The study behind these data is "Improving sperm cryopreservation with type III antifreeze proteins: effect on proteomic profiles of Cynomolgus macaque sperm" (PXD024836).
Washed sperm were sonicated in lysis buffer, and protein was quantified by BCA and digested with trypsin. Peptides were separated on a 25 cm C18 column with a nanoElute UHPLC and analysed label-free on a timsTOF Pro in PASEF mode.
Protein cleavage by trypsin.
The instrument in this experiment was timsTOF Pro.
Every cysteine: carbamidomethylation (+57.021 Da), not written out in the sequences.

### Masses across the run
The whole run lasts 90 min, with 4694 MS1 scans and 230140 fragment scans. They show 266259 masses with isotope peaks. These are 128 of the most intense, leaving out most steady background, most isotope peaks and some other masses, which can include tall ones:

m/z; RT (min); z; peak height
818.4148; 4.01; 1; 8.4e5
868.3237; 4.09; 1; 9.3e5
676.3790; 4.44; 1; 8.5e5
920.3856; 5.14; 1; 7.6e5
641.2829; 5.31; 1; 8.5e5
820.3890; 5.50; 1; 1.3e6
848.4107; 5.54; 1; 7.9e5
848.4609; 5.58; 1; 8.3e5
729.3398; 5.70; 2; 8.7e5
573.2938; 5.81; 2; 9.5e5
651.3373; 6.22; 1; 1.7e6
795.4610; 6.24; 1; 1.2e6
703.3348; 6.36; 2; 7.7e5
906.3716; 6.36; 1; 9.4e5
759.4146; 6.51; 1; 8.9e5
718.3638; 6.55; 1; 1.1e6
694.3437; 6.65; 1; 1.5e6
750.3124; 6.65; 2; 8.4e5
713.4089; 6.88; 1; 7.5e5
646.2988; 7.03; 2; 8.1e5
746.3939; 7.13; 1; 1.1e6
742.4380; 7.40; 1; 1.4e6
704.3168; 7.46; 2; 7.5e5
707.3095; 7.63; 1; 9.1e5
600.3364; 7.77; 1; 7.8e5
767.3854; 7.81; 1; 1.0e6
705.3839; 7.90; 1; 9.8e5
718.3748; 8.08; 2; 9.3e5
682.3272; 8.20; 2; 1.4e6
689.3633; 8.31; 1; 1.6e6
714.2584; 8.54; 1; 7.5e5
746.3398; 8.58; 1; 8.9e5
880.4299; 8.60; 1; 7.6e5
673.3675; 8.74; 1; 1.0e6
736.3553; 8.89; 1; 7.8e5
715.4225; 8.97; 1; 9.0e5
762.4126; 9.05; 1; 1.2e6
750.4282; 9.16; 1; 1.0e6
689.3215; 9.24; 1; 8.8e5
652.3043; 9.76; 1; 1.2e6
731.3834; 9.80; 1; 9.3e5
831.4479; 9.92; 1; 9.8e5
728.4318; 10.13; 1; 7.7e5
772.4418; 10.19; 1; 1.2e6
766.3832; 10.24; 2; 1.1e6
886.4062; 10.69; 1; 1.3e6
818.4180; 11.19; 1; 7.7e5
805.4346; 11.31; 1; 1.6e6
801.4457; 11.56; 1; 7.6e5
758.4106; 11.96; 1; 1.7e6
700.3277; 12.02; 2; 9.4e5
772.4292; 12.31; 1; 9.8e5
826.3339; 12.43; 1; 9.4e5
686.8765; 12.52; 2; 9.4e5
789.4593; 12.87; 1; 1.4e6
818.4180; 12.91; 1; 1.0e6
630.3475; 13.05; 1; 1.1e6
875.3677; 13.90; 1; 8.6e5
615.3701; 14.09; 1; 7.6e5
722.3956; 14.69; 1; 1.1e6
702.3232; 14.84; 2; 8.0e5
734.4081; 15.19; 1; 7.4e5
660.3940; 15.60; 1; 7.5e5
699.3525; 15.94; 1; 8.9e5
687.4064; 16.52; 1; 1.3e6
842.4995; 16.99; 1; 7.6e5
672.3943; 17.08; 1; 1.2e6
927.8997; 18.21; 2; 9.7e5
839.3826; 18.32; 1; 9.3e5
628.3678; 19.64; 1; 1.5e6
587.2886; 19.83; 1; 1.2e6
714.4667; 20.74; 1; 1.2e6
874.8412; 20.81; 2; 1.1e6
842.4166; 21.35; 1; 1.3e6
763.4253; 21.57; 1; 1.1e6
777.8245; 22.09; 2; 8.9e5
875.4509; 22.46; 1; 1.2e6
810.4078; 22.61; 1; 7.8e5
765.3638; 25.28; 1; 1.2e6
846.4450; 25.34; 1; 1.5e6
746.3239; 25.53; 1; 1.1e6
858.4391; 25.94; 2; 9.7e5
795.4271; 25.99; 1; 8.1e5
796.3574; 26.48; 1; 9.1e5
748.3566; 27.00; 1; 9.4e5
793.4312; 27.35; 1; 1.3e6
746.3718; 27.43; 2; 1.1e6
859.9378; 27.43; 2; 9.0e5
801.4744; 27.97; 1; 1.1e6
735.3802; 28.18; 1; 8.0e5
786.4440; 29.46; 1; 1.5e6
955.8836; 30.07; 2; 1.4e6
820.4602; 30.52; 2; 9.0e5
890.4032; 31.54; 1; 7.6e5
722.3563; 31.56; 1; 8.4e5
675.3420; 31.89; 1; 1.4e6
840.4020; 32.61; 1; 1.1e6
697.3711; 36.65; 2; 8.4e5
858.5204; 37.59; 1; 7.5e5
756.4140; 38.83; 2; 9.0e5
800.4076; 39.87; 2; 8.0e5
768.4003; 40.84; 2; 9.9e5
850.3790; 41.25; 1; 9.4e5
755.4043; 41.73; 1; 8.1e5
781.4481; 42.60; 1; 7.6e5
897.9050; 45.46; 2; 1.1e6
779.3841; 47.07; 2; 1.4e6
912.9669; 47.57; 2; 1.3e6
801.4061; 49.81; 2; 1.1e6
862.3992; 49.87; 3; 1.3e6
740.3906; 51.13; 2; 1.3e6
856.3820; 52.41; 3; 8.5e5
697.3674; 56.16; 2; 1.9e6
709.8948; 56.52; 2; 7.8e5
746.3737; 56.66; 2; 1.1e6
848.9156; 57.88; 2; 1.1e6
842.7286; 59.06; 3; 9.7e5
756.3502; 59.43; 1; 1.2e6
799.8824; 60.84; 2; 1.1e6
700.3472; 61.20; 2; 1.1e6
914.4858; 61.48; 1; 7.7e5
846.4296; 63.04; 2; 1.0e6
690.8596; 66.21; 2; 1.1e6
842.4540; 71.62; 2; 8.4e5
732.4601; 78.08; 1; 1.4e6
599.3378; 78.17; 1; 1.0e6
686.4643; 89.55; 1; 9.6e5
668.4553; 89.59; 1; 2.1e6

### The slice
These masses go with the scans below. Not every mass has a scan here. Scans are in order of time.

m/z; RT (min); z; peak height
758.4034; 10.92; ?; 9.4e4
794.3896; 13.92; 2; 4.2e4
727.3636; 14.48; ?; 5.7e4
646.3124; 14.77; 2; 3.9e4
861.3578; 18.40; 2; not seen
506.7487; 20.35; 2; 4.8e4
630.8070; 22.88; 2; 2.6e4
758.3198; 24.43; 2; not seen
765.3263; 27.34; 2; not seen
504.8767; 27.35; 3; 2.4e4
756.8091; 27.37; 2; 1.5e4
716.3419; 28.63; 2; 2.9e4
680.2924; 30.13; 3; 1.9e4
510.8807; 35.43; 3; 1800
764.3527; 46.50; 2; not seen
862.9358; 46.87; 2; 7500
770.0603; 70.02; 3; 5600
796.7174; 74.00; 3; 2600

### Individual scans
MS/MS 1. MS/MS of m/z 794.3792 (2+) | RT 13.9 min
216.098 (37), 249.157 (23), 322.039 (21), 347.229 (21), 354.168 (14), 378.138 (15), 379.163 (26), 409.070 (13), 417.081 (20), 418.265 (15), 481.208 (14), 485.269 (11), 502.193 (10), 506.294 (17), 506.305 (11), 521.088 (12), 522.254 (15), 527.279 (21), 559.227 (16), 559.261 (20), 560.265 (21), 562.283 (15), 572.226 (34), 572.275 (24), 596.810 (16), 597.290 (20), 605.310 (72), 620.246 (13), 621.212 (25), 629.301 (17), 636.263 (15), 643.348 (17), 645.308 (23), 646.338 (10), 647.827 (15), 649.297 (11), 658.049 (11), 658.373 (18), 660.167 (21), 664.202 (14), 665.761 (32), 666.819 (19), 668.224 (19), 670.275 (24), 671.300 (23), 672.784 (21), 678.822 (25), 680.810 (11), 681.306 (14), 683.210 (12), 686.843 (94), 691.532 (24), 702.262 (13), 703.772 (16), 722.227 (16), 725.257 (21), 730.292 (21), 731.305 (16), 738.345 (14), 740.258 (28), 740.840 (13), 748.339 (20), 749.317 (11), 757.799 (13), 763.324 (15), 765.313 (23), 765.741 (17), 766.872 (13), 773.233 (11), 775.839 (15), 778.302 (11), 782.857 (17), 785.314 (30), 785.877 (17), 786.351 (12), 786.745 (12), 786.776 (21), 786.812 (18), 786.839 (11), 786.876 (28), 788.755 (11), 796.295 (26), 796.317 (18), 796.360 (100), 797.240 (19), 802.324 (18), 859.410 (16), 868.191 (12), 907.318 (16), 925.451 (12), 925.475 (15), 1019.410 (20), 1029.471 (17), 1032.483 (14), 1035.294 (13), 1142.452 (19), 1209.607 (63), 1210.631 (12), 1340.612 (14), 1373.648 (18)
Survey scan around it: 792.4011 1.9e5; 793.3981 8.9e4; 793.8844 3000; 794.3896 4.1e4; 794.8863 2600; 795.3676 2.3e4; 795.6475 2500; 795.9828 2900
Putative peptide: SQYPNENLHSAVTK
Confidence in the match: very weak
Labelled peaks: 216.098 (b2), 347.229 (y3), 379.163 (b3), 418.265 (y4), 596.810 (y11-NH3++), 605.310 (y11++), 686.843 (y12++), 702.262 (b6-NH3), 785.877 (p-NH3++), 1209.607 (y11), 1340.612 (b12)

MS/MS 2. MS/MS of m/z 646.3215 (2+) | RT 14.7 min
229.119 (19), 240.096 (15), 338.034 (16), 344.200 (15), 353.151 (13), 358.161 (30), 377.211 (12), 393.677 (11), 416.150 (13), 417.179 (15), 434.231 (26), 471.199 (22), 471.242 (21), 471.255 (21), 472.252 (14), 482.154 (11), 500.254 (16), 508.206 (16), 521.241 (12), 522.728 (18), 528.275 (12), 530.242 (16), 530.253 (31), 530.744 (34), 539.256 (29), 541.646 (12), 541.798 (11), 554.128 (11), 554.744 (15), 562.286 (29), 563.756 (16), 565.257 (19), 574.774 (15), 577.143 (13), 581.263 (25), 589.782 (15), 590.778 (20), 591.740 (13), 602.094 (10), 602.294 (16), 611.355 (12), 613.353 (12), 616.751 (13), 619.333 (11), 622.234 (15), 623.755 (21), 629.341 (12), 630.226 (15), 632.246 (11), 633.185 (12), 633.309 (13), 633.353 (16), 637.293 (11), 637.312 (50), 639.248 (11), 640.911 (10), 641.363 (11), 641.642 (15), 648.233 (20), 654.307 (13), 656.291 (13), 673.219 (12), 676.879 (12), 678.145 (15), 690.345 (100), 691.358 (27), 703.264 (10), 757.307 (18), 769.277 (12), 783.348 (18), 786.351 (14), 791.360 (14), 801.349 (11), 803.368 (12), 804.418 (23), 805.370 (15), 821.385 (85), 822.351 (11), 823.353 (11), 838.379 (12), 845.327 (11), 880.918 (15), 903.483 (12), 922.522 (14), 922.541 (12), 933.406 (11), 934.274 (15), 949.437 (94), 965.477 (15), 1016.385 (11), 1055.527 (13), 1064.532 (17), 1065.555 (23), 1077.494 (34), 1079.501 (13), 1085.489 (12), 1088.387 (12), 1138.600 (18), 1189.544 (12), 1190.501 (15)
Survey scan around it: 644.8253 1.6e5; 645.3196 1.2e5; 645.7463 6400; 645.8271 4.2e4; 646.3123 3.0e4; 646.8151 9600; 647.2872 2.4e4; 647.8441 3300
Putative peptide: LTQQMQQGTTR
Confidence in the match: very strong
Labelled peaks: 377.211 (y3), 434.231 (y4), 471.255 (b4), 530.253 (y9-H2O++), 530.744 (y9-NH3++), 539.256 (y9++), 562.286 (y5), 581.263 (y10-NH3++), 589.782 (y10++), 602.294 (b5), 637.312 (p-H2O++), 690.345 (y6), 803.368 (y7-H2O), 821.385 (y7), 949.437 (y8), 1077.494 (y9)

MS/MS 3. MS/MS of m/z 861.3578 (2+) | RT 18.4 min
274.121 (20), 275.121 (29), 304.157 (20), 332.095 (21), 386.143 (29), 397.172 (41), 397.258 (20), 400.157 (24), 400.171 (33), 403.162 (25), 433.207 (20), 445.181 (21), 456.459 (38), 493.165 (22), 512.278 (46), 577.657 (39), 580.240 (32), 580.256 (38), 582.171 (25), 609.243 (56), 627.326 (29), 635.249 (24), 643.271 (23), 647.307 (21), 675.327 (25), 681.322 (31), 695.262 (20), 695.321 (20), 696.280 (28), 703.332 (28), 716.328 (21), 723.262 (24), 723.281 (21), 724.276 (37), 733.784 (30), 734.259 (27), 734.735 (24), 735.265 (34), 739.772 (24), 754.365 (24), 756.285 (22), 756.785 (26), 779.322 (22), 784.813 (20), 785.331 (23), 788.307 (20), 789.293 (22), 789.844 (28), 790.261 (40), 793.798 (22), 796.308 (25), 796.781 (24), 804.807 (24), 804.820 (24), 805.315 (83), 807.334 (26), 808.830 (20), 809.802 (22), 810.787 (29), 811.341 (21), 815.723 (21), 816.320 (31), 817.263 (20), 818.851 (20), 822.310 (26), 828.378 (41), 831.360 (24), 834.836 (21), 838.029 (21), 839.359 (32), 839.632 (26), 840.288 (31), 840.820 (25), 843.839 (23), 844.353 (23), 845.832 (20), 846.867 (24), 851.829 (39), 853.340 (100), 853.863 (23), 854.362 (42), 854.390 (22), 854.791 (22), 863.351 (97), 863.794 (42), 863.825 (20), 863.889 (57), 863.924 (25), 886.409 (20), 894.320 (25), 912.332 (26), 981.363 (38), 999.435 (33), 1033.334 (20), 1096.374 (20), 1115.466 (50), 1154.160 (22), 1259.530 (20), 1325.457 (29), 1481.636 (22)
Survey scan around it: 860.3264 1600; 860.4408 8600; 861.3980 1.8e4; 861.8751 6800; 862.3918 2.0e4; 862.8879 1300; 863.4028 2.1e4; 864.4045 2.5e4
Putative peptide: LCGNYDGNSDNDHLK
Confidence in the match: moderate
Labelled peaks: 274.121 (b2), 397.258 (y3), 445.181 (b4), 512.278 (y4), 696.280 (y12++), 723.262 (b13-NH3++), 723.281 (b6), 788.307 (b14++), 796.308 (y14-NH3++), 804.820 (y14++), 811.341 (y7-NH3), 828.378 (y7), 894.320 (b8), 981.363 (b9), 999.435 (y9), 1096.374 (b10), 1259.530 (y11-H2O), 1325.457 (b12)

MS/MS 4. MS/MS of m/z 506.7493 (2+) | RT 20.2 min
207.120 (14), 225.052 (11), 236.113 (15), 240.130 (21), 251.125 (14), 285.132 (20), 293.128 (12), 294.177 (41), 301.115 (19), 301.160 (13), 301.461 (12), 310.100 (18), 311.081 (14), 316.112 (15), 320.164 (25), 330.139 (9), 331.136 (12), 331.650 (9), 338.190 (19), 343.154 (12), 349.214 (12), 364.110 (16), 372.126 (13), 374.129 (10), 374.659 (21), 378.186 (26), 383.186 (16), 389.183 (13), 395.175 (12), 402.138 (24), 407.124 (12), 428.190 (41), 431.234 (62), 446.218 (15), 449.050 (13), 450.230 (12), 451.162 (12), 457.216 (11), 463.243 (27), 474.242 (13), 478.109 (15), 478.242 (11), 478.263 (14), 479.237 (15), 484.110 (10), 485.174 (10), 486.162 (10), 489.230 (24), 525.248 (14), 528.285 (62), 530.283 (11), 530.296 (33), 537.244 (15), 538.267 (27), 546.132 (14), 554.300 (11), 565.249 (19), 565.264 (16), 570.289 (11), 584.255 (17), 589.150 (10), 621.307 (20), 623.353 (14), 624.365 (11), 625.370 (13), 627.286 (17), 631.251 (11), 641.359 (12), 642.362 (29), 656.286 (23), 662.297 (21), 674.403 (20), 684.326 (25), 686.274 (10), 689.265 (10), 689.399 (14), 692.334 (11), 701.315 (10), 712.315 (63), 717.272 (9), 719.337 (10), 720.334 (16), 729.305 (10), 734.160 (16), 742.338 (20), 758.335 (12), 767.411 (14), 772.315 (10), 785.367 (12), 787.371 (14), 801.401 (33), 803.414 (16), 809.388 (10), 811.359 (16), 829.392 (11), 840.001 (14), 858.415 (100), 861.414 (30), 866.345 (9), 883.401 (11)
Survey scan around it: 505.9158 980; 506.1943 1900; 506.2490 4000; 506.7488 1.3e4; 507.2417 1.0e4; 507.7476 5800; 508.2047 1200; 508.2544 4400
Putative peptide: GPGCLPHFK
Confidence in the match: very strong
Labelled peaks: 294.177 (y2), 372.126 (b4), 431.234 (y3), 478.242 (y8++), 528.285 (y4), 641.359 (y5), 701.315 (b7-H2O), 801.401 (y6), 858.415 (y7)

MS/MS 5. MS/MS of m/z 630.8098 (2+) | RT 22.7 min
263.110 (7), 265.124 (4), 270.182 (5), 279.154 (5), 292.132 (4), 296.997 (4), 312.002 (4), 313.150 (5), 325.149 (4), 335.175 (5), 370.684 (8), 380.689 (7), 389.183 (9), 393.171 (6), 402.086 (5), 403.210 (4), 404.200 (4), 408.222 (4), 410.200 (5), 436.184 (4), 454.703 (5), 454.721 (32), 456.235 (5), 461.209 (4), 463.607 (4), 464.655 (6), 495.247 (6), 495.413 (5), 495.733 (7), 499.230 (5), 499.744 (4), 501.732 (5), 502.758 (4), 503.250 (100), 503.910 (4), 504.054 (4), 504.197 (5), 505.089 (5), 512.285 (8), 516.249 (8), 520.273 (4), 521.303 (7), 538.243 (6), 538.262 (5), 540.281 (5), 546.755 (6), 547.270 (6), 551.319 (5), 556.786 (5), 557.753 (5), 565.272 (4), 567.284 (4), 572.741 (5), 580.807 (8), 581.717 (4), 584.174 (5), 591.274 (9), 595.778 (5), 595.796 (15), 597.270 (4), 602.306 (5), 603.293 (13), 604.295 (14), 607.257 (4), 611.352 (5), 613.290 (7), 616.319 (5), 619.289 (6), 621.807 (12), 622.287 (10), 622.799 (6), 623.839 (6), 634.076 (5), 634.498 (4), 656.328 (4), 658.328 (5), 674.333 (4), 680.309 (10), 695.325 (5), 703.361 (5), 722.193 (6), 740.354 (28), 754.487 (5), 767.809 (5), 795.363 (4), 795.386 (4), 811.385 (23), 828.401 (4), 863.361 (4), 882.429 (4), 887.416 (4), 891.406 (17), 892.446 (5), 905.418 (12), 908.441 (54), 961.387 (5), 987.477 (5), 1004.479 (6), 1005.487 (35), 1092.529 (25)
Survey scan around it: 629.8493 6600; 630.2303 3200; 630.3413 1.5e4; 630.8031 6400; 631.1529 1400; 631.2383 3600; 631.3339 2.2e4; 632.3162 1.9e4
Putative peptide: APSPPAHSGFHR
Confidence in the match: very strong
Labelled peaks: 335.175 (b4-H2O), 370.684 (y6++), 454.721 (y8++), 499.230 (y4-NH3), 503.250 (y9++), 538.262 (y10-NH3++), 546.755 (y10++), 597.270 (int. PAHSGF), 603.293 (y5), 621.807 (p-H2O++), 622.287 (p-NH3++), 658.328 (b7), 740.354 (y6), 811.385 (y7), 891.406 (y8-NH3), 908.441 (y8), 987.477 (y9-H2O), 1005.487 (y9), 1092.529 (y10)

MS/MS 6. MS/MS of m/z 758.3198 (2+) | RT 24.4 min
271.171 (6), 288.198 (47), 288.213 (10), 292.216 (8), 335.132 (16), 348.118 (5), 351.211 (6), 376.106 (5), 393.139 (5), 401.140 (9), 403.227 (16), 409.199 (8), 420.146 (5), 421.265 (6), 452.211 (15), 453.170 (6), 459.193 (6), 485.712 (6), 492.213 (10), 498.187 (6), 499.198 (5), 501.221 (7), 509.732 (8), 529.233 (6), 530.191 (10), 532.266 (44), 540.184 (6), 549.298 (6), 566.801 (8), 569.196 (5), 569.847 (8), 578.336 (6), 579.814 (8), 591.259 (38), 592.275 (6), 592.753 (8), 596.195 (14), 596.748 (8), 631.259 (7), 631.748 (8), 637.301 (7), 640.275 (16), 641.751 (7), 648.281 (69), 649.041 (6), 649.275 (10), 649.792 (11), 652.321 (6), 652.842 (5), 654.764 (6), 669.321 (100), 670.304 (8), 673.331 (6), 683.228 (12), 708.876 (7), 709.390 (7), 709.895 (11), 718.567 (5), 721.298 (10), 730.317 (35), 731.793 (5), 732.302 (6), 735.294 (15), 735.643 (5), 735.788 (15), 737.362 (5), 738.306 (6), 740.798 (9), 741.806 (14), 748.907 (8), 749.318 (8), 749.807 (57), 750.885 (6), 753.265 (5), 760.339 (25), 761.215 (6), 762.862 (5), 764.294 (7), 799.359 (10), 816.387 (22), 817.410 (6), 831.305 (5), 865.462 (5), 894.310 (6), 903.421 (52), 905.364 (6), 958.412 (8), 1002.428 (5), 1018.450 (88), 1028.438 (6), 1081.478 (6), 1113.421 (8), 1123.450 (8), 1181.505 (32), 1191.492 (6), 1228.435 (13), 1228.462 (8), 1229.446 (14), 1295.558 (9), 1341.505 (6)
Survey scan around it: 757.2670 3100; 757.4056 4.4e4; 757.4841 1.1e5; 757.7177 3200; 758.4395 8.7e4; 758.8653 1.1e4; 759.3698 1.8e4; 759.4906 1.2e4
Putative peptide: GYNYDSFHEDLR
Confidence in the match: very strong
Labelled peaks: 271.171 (y2-NH3), 288.198 (y2), 335.132 (b3), 393.139 (int. NYD), 403.227 (y3), 452.211 (y7++), 498.187 (b4), 501.221 (y8-NH3++), 509.732 (y8++), 532.266 (y4), 591.259 (y9++), 596.195 (b5-NH3), 648.281 (y10++), 669.321 (y5), 683.228 (b6-NH3), 721.298 (y11-NH3++), 749.318 (p-H2O++), 749.807 (p-NH3++), 799.359 (y6-NH3), 816.387 (y6), 903.421 (y7), 1018.450 (y8), 1113.421 (b9), 1181.505 (y9), 1228.462 (b10), 1295.558 (y10), 1341.505 (b11)

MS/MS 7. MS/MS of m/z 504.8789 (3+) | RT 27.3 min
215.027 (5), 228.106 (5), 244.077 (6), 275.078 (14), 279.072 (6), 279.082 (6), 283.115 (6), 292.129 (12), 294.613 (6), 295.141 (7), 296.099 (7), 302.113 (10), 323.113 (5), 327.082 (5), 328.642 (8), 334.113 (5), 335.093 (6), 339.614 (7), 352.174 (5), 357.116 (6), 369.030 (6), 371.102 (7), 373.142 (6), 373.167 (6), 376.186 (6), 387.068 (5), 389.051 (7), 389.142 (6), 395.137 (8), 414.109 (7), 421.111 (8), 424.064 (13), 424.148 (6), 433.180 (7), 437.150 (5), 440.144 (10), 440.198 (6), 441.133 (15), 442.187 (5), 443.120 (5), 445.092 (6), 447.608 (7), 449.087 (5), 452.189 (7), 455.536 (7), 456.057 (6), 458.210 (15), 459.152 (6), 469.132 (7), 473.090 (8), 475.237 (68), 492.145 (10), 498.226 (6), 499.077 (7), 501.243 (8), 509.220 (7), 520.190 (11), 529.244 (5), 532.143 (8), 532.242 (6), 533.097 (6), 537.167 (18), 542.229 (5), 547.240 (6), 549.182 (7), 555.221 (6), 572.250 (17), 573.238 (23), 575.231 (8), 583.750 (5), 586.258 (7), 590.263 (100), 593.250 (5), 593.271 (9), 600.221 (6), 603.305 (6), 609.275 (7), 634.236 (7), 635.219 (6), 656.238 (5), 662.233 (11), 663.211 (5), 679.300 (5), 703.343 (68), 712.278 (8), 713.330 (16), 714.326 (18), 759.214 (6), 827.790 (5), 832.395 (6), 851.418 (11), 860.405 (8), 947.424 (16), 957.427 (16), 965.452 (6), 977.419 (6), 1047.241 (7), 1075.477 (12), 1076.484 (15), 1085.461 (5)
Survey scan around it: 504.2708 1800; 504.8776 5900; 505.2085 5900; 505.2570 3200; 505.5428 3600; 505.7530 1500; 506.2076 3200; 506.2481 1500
Putative peptide: NCYQN(-17.03)FLDYHR
Confidence in the match: weak
Alternative assignments: NCYQ(-17.03)NFLDYHR (very weak)
The doubt is over which residue is modified.
Labelled peaks for the leading candidate: 275.078 (b2), 352.174 (y5++), 389.142 (int. YQN(-17.03)), 421.111 (b3-NH3), 458.210 (y3-NH3), 475.237 (y3), 529.244 (y8-H2O++), 572.250 (y4-H2O), 573.238 (y4-NH3), 590.263 (y4), 635.219 (a5), 663.211 (b5), 703.343 (y5), 832.395 (y6-H2O), 947.424 (y7), 1075.477 (y8), 1076.484 (y8 M+1)

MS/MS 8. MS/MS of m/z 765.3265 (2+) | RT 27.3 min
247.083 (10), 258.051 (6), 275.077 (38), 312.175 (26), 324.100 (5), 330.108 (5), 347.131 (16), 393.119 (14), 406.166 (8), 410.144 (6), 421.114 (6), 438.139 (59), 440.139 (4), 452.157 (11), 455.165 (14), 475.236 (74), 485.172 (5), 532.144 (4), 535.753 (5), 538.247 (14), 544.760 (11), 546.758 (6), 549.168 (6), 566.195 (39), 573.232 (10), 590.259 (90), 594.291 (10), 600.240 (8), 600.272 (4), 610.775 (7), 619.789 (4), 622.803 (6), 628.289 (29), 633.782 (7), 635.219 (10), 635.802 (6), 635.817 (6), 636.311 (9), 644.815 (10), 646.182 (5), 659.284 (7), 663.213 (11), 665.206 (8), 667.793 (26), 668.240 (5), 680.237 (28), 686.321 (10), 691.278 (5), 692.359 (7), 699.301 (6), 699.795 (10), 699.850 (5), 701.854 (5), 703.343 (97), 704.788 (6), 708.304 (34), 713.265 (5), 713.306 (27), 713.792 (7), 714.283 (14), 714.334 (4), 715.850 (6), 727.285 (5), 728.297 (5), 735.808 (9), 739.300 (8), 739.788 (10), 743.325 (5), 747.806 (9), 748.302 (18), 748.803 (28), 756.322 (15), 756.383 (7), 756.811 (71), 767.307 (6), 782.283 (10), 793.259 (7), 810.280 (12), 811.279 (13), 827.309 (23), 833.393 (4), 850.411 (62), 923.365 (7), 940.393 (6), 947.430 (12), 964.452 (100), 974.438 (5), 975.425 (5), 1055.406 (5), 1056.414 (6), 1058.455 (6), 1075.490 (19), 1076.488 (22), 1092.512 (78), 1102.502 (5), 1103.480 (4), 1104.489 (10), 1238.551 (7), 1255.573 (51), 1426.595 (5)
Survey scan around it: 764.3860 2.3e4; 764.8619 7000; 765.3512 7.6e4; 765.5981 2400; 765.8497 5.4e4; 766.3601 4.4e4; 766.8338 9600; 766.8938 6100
Putative peptide: NCYQNFLDYHR
Confidence in the match: very strong
Labelled peaks: 247.083 (a2), 258.051 (b2-NH3), 275.077 (b2), 312.175 (y2), 324.100 (int. CY), 406.166 (int. YQN), 410.144 (a3), 421.114 (b3-NH3), 438.139 (b3), 452.157 (int. CYQ), 475.236 (y3), 538.247 (y8-NH3++), 546.758 (y8++), 549.168 (b4-NH3), 566.195 (b4), 573.232 (y4-NH3), 590.259 (y4), 628.289 (y9++), 663.213 (b5-NH3), 680.237 (b5), 686.321 (y5-NH3), 699.301 (y10-H2O++), 699.795 (y10-NH3++), 703.343 (y5), 708.304 (y10++), 756.322 (p-H2O++), 756.811 (p-NH3++), 810.280 (b6-NH3), 811.279 (b6-NH3 M+1), 827.309 (b6), 850.411 (y6), 923.365 (b7-NH3), 940.393 (b7), 947.430 (y7-NH3), 964.452 (y7), 1055.406 (b8), 1056.414 (b8 M+1), 1075.490 (y8-NH3), 1076.488 (y8-NH3 M+1), 1092.512 (y8), 1238.551 (y9-NH3), 1255.573 (y9)

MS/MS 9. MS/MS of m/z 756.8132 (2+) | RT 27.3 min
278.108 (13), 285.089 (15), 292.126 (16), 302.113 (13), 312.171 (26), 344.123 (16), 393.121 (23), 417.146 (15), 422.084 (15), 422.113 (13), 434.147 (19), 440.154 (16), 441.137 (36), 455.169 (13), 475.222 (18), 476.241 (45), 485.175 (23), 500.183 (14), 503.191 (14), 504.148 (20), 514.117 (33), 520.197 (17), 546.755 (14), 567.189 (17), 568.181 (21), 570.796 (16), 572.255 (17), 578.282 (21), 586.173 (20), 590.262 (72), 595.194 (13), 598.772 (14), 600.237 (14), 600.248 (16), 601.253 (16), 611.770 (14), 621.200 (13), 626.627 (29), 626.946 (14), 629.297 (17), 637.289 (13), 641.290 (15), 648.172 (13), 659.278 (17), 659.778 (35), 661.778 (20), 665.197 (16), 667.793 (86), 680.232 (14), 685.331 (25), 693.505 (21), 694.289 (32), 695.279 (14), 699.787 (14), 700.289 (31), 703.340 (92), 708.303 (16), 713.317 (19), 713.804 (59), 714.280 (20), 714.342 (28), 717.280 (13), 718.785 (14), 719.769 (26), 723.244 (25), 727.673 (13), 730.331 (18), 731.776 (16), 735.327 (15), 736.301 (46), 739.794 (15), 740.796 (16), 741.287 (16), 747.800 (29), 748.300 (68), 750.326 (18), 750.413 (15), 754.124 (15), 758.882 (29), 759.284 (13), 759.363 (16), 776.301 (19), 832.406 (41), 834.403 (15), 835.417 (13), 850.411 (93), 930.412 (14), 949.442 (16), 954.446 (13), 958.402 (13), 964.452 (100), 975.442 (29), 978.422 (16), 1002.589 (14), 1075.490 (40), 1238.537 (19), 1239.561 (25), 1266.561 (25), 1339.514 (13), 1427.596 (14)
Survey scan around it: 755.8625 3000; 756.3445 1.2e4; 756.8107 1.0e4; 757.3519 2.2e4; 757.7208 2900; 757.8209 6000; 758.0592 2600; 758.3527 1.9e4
Putative peptide: unassigned

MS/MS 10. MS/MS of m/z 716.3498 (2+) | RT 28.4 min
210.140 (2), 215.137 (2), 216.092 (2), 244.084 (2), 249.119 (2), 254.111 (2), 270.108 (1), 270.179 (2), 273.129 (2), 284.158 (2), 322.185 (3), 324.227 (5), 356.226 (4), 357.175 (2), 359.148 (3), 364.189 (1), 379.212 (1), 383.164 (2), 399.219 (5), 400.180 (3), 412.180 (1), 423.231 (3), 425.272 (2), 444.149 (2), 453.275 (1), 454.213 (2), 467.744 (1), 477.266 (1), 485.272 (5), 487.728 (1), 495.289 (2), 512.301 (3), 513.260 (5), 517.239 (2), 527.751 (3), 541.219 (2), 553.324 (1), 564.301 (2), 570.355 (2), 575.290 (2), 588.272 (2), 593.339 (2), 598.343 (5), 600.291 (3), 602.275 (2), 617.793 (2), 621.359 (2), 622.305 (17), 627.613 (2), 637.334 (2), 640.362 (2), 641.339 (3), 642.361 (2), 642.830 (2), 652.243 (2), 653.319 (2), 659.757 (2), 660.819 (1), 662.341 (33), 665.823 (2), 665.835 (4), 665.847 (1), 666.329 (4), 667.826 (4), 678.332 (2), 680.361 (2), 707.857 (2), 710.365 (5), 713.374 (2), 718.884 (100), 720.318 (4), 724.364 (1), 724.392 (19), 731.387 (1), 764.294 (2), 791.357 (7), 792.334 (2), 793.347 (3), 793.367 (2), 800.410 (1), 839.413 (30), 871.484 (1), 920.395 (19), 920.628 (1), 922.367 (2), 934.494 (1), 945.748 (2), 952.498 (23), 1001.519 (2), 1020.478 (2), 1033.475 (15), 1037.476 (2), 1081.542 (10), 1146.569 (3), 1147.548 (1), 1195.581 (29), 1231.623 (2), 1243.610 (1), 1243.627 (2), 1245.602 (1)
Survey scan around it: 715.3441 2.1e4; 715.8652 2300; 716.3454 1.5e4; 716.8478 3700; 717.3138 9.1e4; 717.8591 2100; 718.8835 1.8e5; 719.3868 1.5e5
Putative peptide: TSPLLEACTFHR
Confidence in the match: very strong
Labelled peaks: 399.219 (b4), 512.301 (b5), 517.239 (y8++), 622.305 (y10++), 641.339 (b6), 665.835 (y11++), 720.318 (y5), 791.357 (y6), 920.395 (y7), 1033.475 (y8), 1146.569 (y9), 1243.627 (y10)

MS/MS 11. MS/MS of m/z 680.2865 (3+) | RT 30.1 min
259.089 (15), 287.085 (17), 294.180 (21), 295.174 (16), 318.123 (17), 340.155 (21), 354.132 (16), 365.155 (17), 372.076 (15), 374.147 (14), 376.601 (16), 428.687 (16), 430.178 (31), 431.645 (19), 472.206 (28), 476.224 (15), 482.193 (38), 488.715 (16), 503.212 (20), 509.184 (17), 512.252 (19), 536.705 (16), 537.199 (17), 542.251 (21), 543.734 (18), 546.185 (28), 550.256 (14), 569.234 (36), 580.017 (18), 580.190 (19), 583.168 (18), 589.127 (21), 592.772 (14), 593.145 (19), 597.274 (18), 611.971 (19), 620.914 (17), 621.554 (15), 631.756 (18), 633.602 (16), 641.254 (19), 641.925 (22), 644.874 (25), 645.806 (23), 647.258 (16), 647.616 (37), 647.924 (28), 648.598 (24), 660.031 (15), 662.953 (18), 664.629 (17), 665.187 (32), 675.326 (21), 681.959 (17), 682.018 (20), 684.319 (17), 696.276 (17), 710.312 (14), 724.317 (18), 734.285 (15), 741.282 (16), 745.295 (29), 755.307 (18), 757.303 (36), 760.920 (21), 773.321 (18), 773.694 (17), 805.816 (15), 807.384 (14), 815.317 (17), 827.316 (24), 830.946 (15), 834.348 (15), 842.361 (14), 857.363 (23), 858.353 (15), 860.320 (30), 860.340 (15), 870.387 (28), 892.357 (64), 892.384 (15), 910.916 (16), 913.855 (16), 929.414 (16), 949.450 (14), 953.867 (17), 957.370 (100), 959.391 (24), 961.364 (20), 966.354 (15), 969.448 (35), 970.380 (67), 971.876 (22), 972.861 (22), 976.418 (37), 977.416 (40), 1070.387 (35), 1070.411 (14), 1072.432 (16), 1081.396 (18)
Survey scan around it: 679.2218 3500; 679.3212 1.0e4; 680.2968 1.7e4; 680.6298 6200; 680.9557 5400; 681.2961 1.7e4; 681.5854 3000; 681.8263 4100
Putative peptide: VPCNHFTLNEEEDCFK
Confidence in the match: strong
Labelled peaks: 294.180 (y2), 428.687 (b7++), 476.224 (b8-H2O++), 542.251 (b9++), 569.234 (y4), 827.316 (y6), 969.448 (b8), 970.380 (y15++), 1070.411 (y8)

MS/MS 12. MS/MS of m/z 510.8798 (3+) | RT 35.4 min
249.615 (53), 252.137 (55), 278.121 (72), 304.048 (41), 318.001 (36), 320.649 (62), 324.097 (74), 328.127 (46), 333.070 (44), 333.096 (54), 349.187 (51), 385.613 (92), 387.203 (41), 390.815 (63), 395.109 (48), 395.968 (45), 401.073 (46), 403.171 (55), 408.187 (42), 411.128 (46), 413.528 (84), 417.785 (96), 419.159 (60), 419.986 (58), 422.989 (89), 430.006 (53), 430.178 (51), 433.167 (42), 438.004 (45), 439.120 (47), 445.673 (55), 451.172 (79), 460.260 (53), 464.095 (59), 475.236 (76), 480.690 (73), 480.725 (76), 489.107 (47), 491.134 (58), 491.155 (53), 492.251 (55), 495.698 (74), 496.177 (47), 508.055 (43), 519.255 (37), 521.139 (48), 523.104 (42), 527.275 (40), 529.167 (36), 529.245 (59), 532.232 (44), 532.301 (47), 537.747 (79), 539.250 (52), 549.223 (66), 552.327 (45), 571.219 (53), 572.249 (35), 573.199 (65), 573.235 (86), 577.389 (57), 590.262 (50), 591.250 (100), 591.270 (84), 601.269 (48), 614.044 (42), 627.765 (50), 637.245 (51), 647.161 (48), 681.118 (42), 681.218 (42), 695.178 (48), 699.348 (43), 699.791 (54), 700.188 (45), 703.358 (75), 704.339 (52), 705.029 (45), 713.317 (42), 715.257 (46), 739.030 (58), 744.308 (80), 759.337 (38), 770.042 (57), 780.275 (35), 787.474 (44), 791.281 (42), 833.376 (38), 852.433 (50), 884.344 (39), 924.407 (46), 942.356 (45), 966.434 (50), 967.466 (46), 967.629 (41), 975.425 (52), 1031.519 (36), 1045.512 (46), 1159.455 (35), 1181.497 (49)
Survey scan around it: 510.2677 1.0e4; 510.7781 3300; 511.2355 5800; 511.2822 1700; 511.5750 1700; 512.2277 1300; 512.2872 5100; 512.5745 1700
Putative peptide: unassigned

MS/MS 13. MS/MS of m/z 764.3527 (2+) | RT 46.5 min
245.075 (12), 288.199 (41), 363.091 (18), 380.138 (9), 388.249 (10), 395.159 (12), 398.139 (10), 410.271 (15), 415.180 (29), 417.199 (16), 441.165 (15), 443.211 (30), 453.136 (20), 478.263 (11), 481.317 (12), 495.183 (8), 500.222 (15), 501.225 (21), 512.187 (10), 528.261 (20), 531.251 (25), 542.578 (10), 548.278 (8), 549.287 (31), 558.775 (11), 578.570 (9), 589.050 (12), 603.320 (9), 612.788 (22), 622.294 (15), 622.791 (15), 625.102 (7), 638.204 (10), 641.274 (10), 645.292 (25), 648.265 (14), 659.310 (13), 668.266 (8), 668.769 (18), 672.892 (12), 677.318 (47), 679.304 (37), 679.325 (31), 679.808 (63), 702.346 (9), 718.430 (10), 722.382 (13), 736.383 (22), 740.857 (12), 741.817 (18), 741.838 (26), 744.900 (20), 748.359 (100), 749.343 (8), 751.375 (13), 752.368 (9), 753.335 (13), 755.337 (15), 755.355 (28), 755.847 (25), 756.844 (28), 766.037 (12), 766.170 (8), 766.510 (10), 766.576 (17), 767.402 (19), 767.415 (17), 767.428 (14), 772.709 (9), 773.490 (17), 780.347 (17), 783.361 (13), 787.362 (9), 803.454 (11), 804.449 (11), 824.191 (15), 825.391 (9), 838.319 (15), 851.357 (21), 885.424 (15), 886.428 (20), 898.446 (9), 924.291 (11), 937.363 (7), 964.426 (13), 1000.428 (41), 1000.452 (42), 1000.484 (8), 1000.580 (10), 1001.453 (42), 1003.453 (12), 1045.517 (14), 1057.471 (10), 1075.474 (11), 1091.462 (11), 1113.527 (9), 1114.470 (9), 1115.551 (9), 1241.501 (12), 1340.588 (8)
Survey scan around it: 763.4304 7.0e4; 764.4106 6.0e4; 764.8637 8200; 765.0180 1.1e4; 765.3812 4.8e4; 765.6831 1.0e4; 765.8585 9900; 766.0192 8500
Putative peptide: GLDEIDHAEMELR
Confidence in the match: very strong
Labelled peaks: 288.199 (y2), 415.180 (b4), 417.199 (b8-H2O++), 443.211 (y7++), 528.261 (b5), 531.251 (y4-NH3), 548.278 (y4), 612.788 (y10-H2O++), 659.310 (y5-H2O), 677.318 (y5), 679.304 (y11++), 748.359 (y6), 755.355 (p-H2O++), 755.847 (p-NH3++), 780.347 (b7), 885.424 (y7), 1000.452 (y8), 1001.453 (y8 M+1), 1113.527 (y9), 1340.588 (y11-NH3)

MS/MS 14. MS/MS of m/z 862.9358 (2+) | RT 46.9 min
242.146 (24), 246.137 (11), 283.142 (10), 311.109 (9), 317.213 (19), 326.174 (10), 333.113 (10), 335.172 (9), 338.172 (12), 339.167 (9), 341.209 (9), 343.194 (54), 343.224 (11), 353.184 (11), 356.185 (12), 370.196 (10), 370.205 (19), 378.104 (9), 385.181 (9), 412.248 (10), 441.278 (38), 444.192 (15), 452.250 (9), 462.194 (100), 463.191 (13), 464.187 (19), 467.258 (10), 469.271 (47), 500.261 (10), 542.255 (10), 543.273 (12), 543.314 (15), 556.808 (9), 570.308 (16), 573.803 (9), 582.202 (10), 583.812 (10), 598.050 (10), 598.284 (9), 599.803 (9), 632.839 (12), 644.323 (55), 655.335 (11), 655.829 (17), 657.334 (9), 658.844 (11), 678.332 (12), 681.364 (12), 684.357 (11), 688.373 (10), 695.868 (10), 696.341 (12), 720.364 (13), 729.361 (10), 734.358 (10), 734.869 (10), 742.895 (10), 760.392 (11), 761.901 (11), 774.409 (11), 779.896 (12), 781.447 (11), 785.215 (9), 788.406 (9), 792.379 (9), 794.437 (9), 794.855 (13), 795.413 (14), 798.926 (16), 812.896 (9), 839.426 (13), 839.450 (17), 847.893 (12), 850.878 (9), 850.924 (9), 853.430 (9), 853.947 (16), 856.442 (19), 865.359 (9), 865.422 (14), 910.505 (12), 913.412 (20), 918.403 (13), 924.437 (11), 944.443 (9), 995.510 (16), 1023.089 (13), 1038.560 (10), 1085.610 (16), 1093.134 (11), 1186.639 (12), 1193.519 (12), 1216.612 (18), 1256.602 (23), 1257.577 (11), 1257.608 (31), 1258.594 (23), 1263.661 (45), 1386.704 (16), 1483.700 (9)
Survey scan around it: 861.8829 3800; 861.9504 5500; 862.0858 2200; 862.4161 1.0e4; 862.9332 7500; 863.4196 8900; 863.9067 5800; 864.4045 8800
Putative peptide: LQGAVPFVHTNVPQSM
Confidence in the match: moderate
Labelled peaks: 242.146 (b2), 353.184 (b4-NH3), 356.185 (int. QGAV), 370.205 (b4), 441.278 (a5), 444.192 (y4-H2O), 452.250 (b5-NH3), 462.194 (y4), 469.271 (b5), 573.803 (b11-H2O++), 678.332 (y12++), 779.896 (b15-NH3++), 788.406 (b15++), 794.437 (b8-H2O), 795.413 (b8-NH3), 913.412 (y8), 1256.602 (y11), 1257.608 (y11 M+1), 1263.661 (b12), 1483.700 (y14)

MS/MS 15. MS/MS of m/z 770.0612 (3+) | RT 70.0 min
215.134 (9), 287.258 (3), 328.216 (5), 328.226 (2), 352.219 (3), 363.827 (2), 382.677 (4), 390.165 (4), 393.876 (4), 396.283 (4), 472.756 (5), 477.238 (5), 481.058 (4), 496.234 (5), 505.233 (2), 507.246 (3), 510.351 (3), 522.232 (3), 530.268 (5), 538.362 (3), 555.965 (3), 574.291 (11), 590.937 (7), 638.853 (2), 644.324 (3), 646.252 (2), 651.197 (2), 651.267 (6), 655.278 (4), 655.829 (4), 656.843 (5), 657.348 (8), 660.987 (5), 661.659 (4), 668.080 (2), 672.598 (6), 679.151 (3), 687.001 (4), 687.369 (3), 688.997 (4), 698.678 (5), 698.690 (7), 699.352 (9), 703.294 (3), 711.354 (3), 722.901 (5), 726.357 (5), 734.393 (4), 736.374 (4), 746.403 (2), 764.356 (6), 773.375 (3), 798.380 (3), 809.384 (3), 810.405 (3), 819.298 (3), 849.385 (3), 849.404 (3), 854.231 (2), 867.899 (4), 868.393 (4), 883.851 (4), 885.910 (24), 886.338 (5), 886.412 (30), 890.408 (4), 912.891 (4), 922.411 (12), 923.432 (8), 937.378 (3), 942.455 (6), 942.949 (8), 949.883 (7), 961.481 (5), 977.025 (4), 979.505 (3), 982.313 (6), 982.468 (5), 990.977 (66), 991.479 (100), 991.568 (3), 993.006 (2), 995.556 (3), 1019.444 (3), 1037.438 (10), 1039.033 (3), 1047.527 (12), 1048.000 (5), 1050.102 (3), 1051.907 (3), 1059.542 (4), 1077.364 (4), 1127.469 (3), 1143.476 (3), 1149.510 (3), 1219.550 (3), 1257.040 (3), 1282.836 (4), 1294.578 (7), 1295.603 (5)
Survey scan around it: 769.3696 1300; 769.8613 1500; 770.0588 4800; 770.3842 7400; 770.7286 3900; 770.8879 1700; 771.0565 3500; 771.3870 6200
Putative peptide: TLLPIPEHLGSLDGTLESMER
Confidence in the match: strong
Labelled peaks: 215.134 (b2), 328.226 (b3), 382.677 (y6++), 477.238 (int. IPEH), 522.232 (y4), 538.362 (b5), 574.291 (int. PIPEH), 651.267 (y5), 660.987 (y18+++), 736.374 (y20+++), 764.356 (y6), 885.910 (y16++), 886.412 (y16++ M+1), 922.411 (y8), 942.455 (y17++), 942.949 (y17++ M+1), 982.468 (y18-NH3++), 990.977 (y18++), 991.479 (y18++ M+1), 1019.444 (y9-H2O), 1037.438 (y9), 1039.033 (y19-NH3++), 1047.527 (y19++), 1219.550 (y11-H2O), 1294.578 (y12)

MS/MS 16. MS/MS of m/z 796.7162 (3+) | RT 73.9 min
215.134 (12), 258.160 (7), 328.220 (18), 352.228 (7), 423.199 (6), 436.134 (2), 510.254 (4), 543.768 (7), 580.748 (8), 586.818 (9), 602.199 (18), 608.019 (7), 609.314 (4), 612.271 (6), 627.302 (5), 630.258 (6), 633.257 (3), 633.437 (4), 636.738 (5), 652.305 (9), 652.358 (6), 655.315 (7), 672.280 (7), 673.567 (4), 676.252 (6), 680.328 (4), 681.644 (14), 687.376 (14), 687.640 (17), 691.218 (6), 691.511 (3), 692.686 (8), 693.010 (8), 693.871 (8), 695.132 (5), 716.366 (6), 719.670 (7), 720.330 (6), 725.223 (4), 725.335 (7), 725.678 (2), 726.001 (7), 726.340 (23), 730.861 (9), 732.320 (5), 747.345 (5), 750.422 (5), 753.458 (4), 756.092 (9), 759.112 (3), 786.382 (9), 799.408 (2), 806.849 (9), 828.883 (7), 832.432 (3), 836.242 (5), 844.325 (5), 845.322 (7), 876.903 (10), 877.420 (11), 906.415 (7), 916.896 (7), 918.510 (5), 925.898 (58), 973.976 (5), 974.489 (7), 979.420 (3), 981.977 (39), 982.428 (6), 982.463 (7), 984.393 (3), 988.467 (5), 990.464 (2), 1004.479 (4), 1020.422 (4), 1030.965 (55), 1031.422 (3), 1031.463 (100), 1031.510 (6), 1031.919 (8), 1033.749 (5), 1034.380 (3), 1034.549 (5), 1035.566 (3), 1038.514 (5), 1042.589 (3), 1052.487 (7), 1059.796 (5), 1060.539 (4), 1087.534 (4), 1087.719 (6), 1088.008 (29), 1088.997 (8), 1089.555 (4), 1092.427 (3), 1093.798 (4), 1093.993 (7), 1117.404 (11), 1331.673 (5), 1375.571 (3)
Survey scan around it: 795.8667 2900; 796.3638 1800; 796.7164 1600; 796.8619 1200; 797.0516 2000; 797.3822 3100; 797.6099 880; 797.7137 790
Compared with scan 15, the neutral mass is about 79.96 Da heavier. The peaks in common include that scan's b3. Shifted by that mass, divided by the ion's charge: scan 15's y4 to 602.199, y6 to 844.325, y9 to 1117.404, y16++ to 925.898, y18++ to 1030.965.
Putative peptide: TLLPIPEHLGSLDGTLES(+79.97)MER
Confidence in the match: moderate
Labelled peaks: 328.220 (b3), 602.199 (y4), 633.257 (y5-H3PO4), 687.376 (int. PIPEHL), 844.325 (y6), 876.903 (y16-H3PO4++), 916.896 (y16-H2O++), 925.898 (y16++), 981.977 (y18-H3PO4++), 984.393 (y8-H2O), 1030.965 (y18++), 1031.463 (y18++ M+1), 1038.514 (y19-H3PO4++), 1117.404 (y9)

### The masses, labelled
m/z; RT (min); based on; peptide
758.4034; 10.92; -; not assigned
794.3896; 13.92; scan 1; SQYPNENLHSAVTK (only a guess)
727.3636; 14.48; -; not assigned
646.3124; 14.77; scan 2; LTQQMQQGTTR
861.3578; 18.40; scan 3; LCGNYDGNSDNDHLK (uncertain)
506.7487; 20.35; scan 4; GPGCLPHFK
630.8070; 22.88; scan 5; APSPPAHSGFHR
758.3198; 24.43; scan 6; GYNYDSFHEDLR
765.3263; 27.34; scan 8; NCYQNFLDYHR
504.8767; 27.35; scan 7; NCYQN(-17.03)FLDYHR (only a guess)
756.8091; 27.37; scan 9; not assigned
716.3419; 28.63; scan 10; TSPLLEACTFHR
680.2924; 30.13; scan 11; VPCNHFTLNEEEDCFK
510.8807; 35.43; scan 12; not assigned
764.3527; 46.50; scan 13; GLDEIDHAEMELR
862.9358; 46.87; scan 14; LQGAVPFVHTNVPQSM (uncertain)
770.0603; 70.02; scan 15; TLLPIPEHLGSLDGTLESMER
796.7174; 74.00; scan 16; TLLPIPEHLGSLDGTLES(+79.97)MER (uncertain)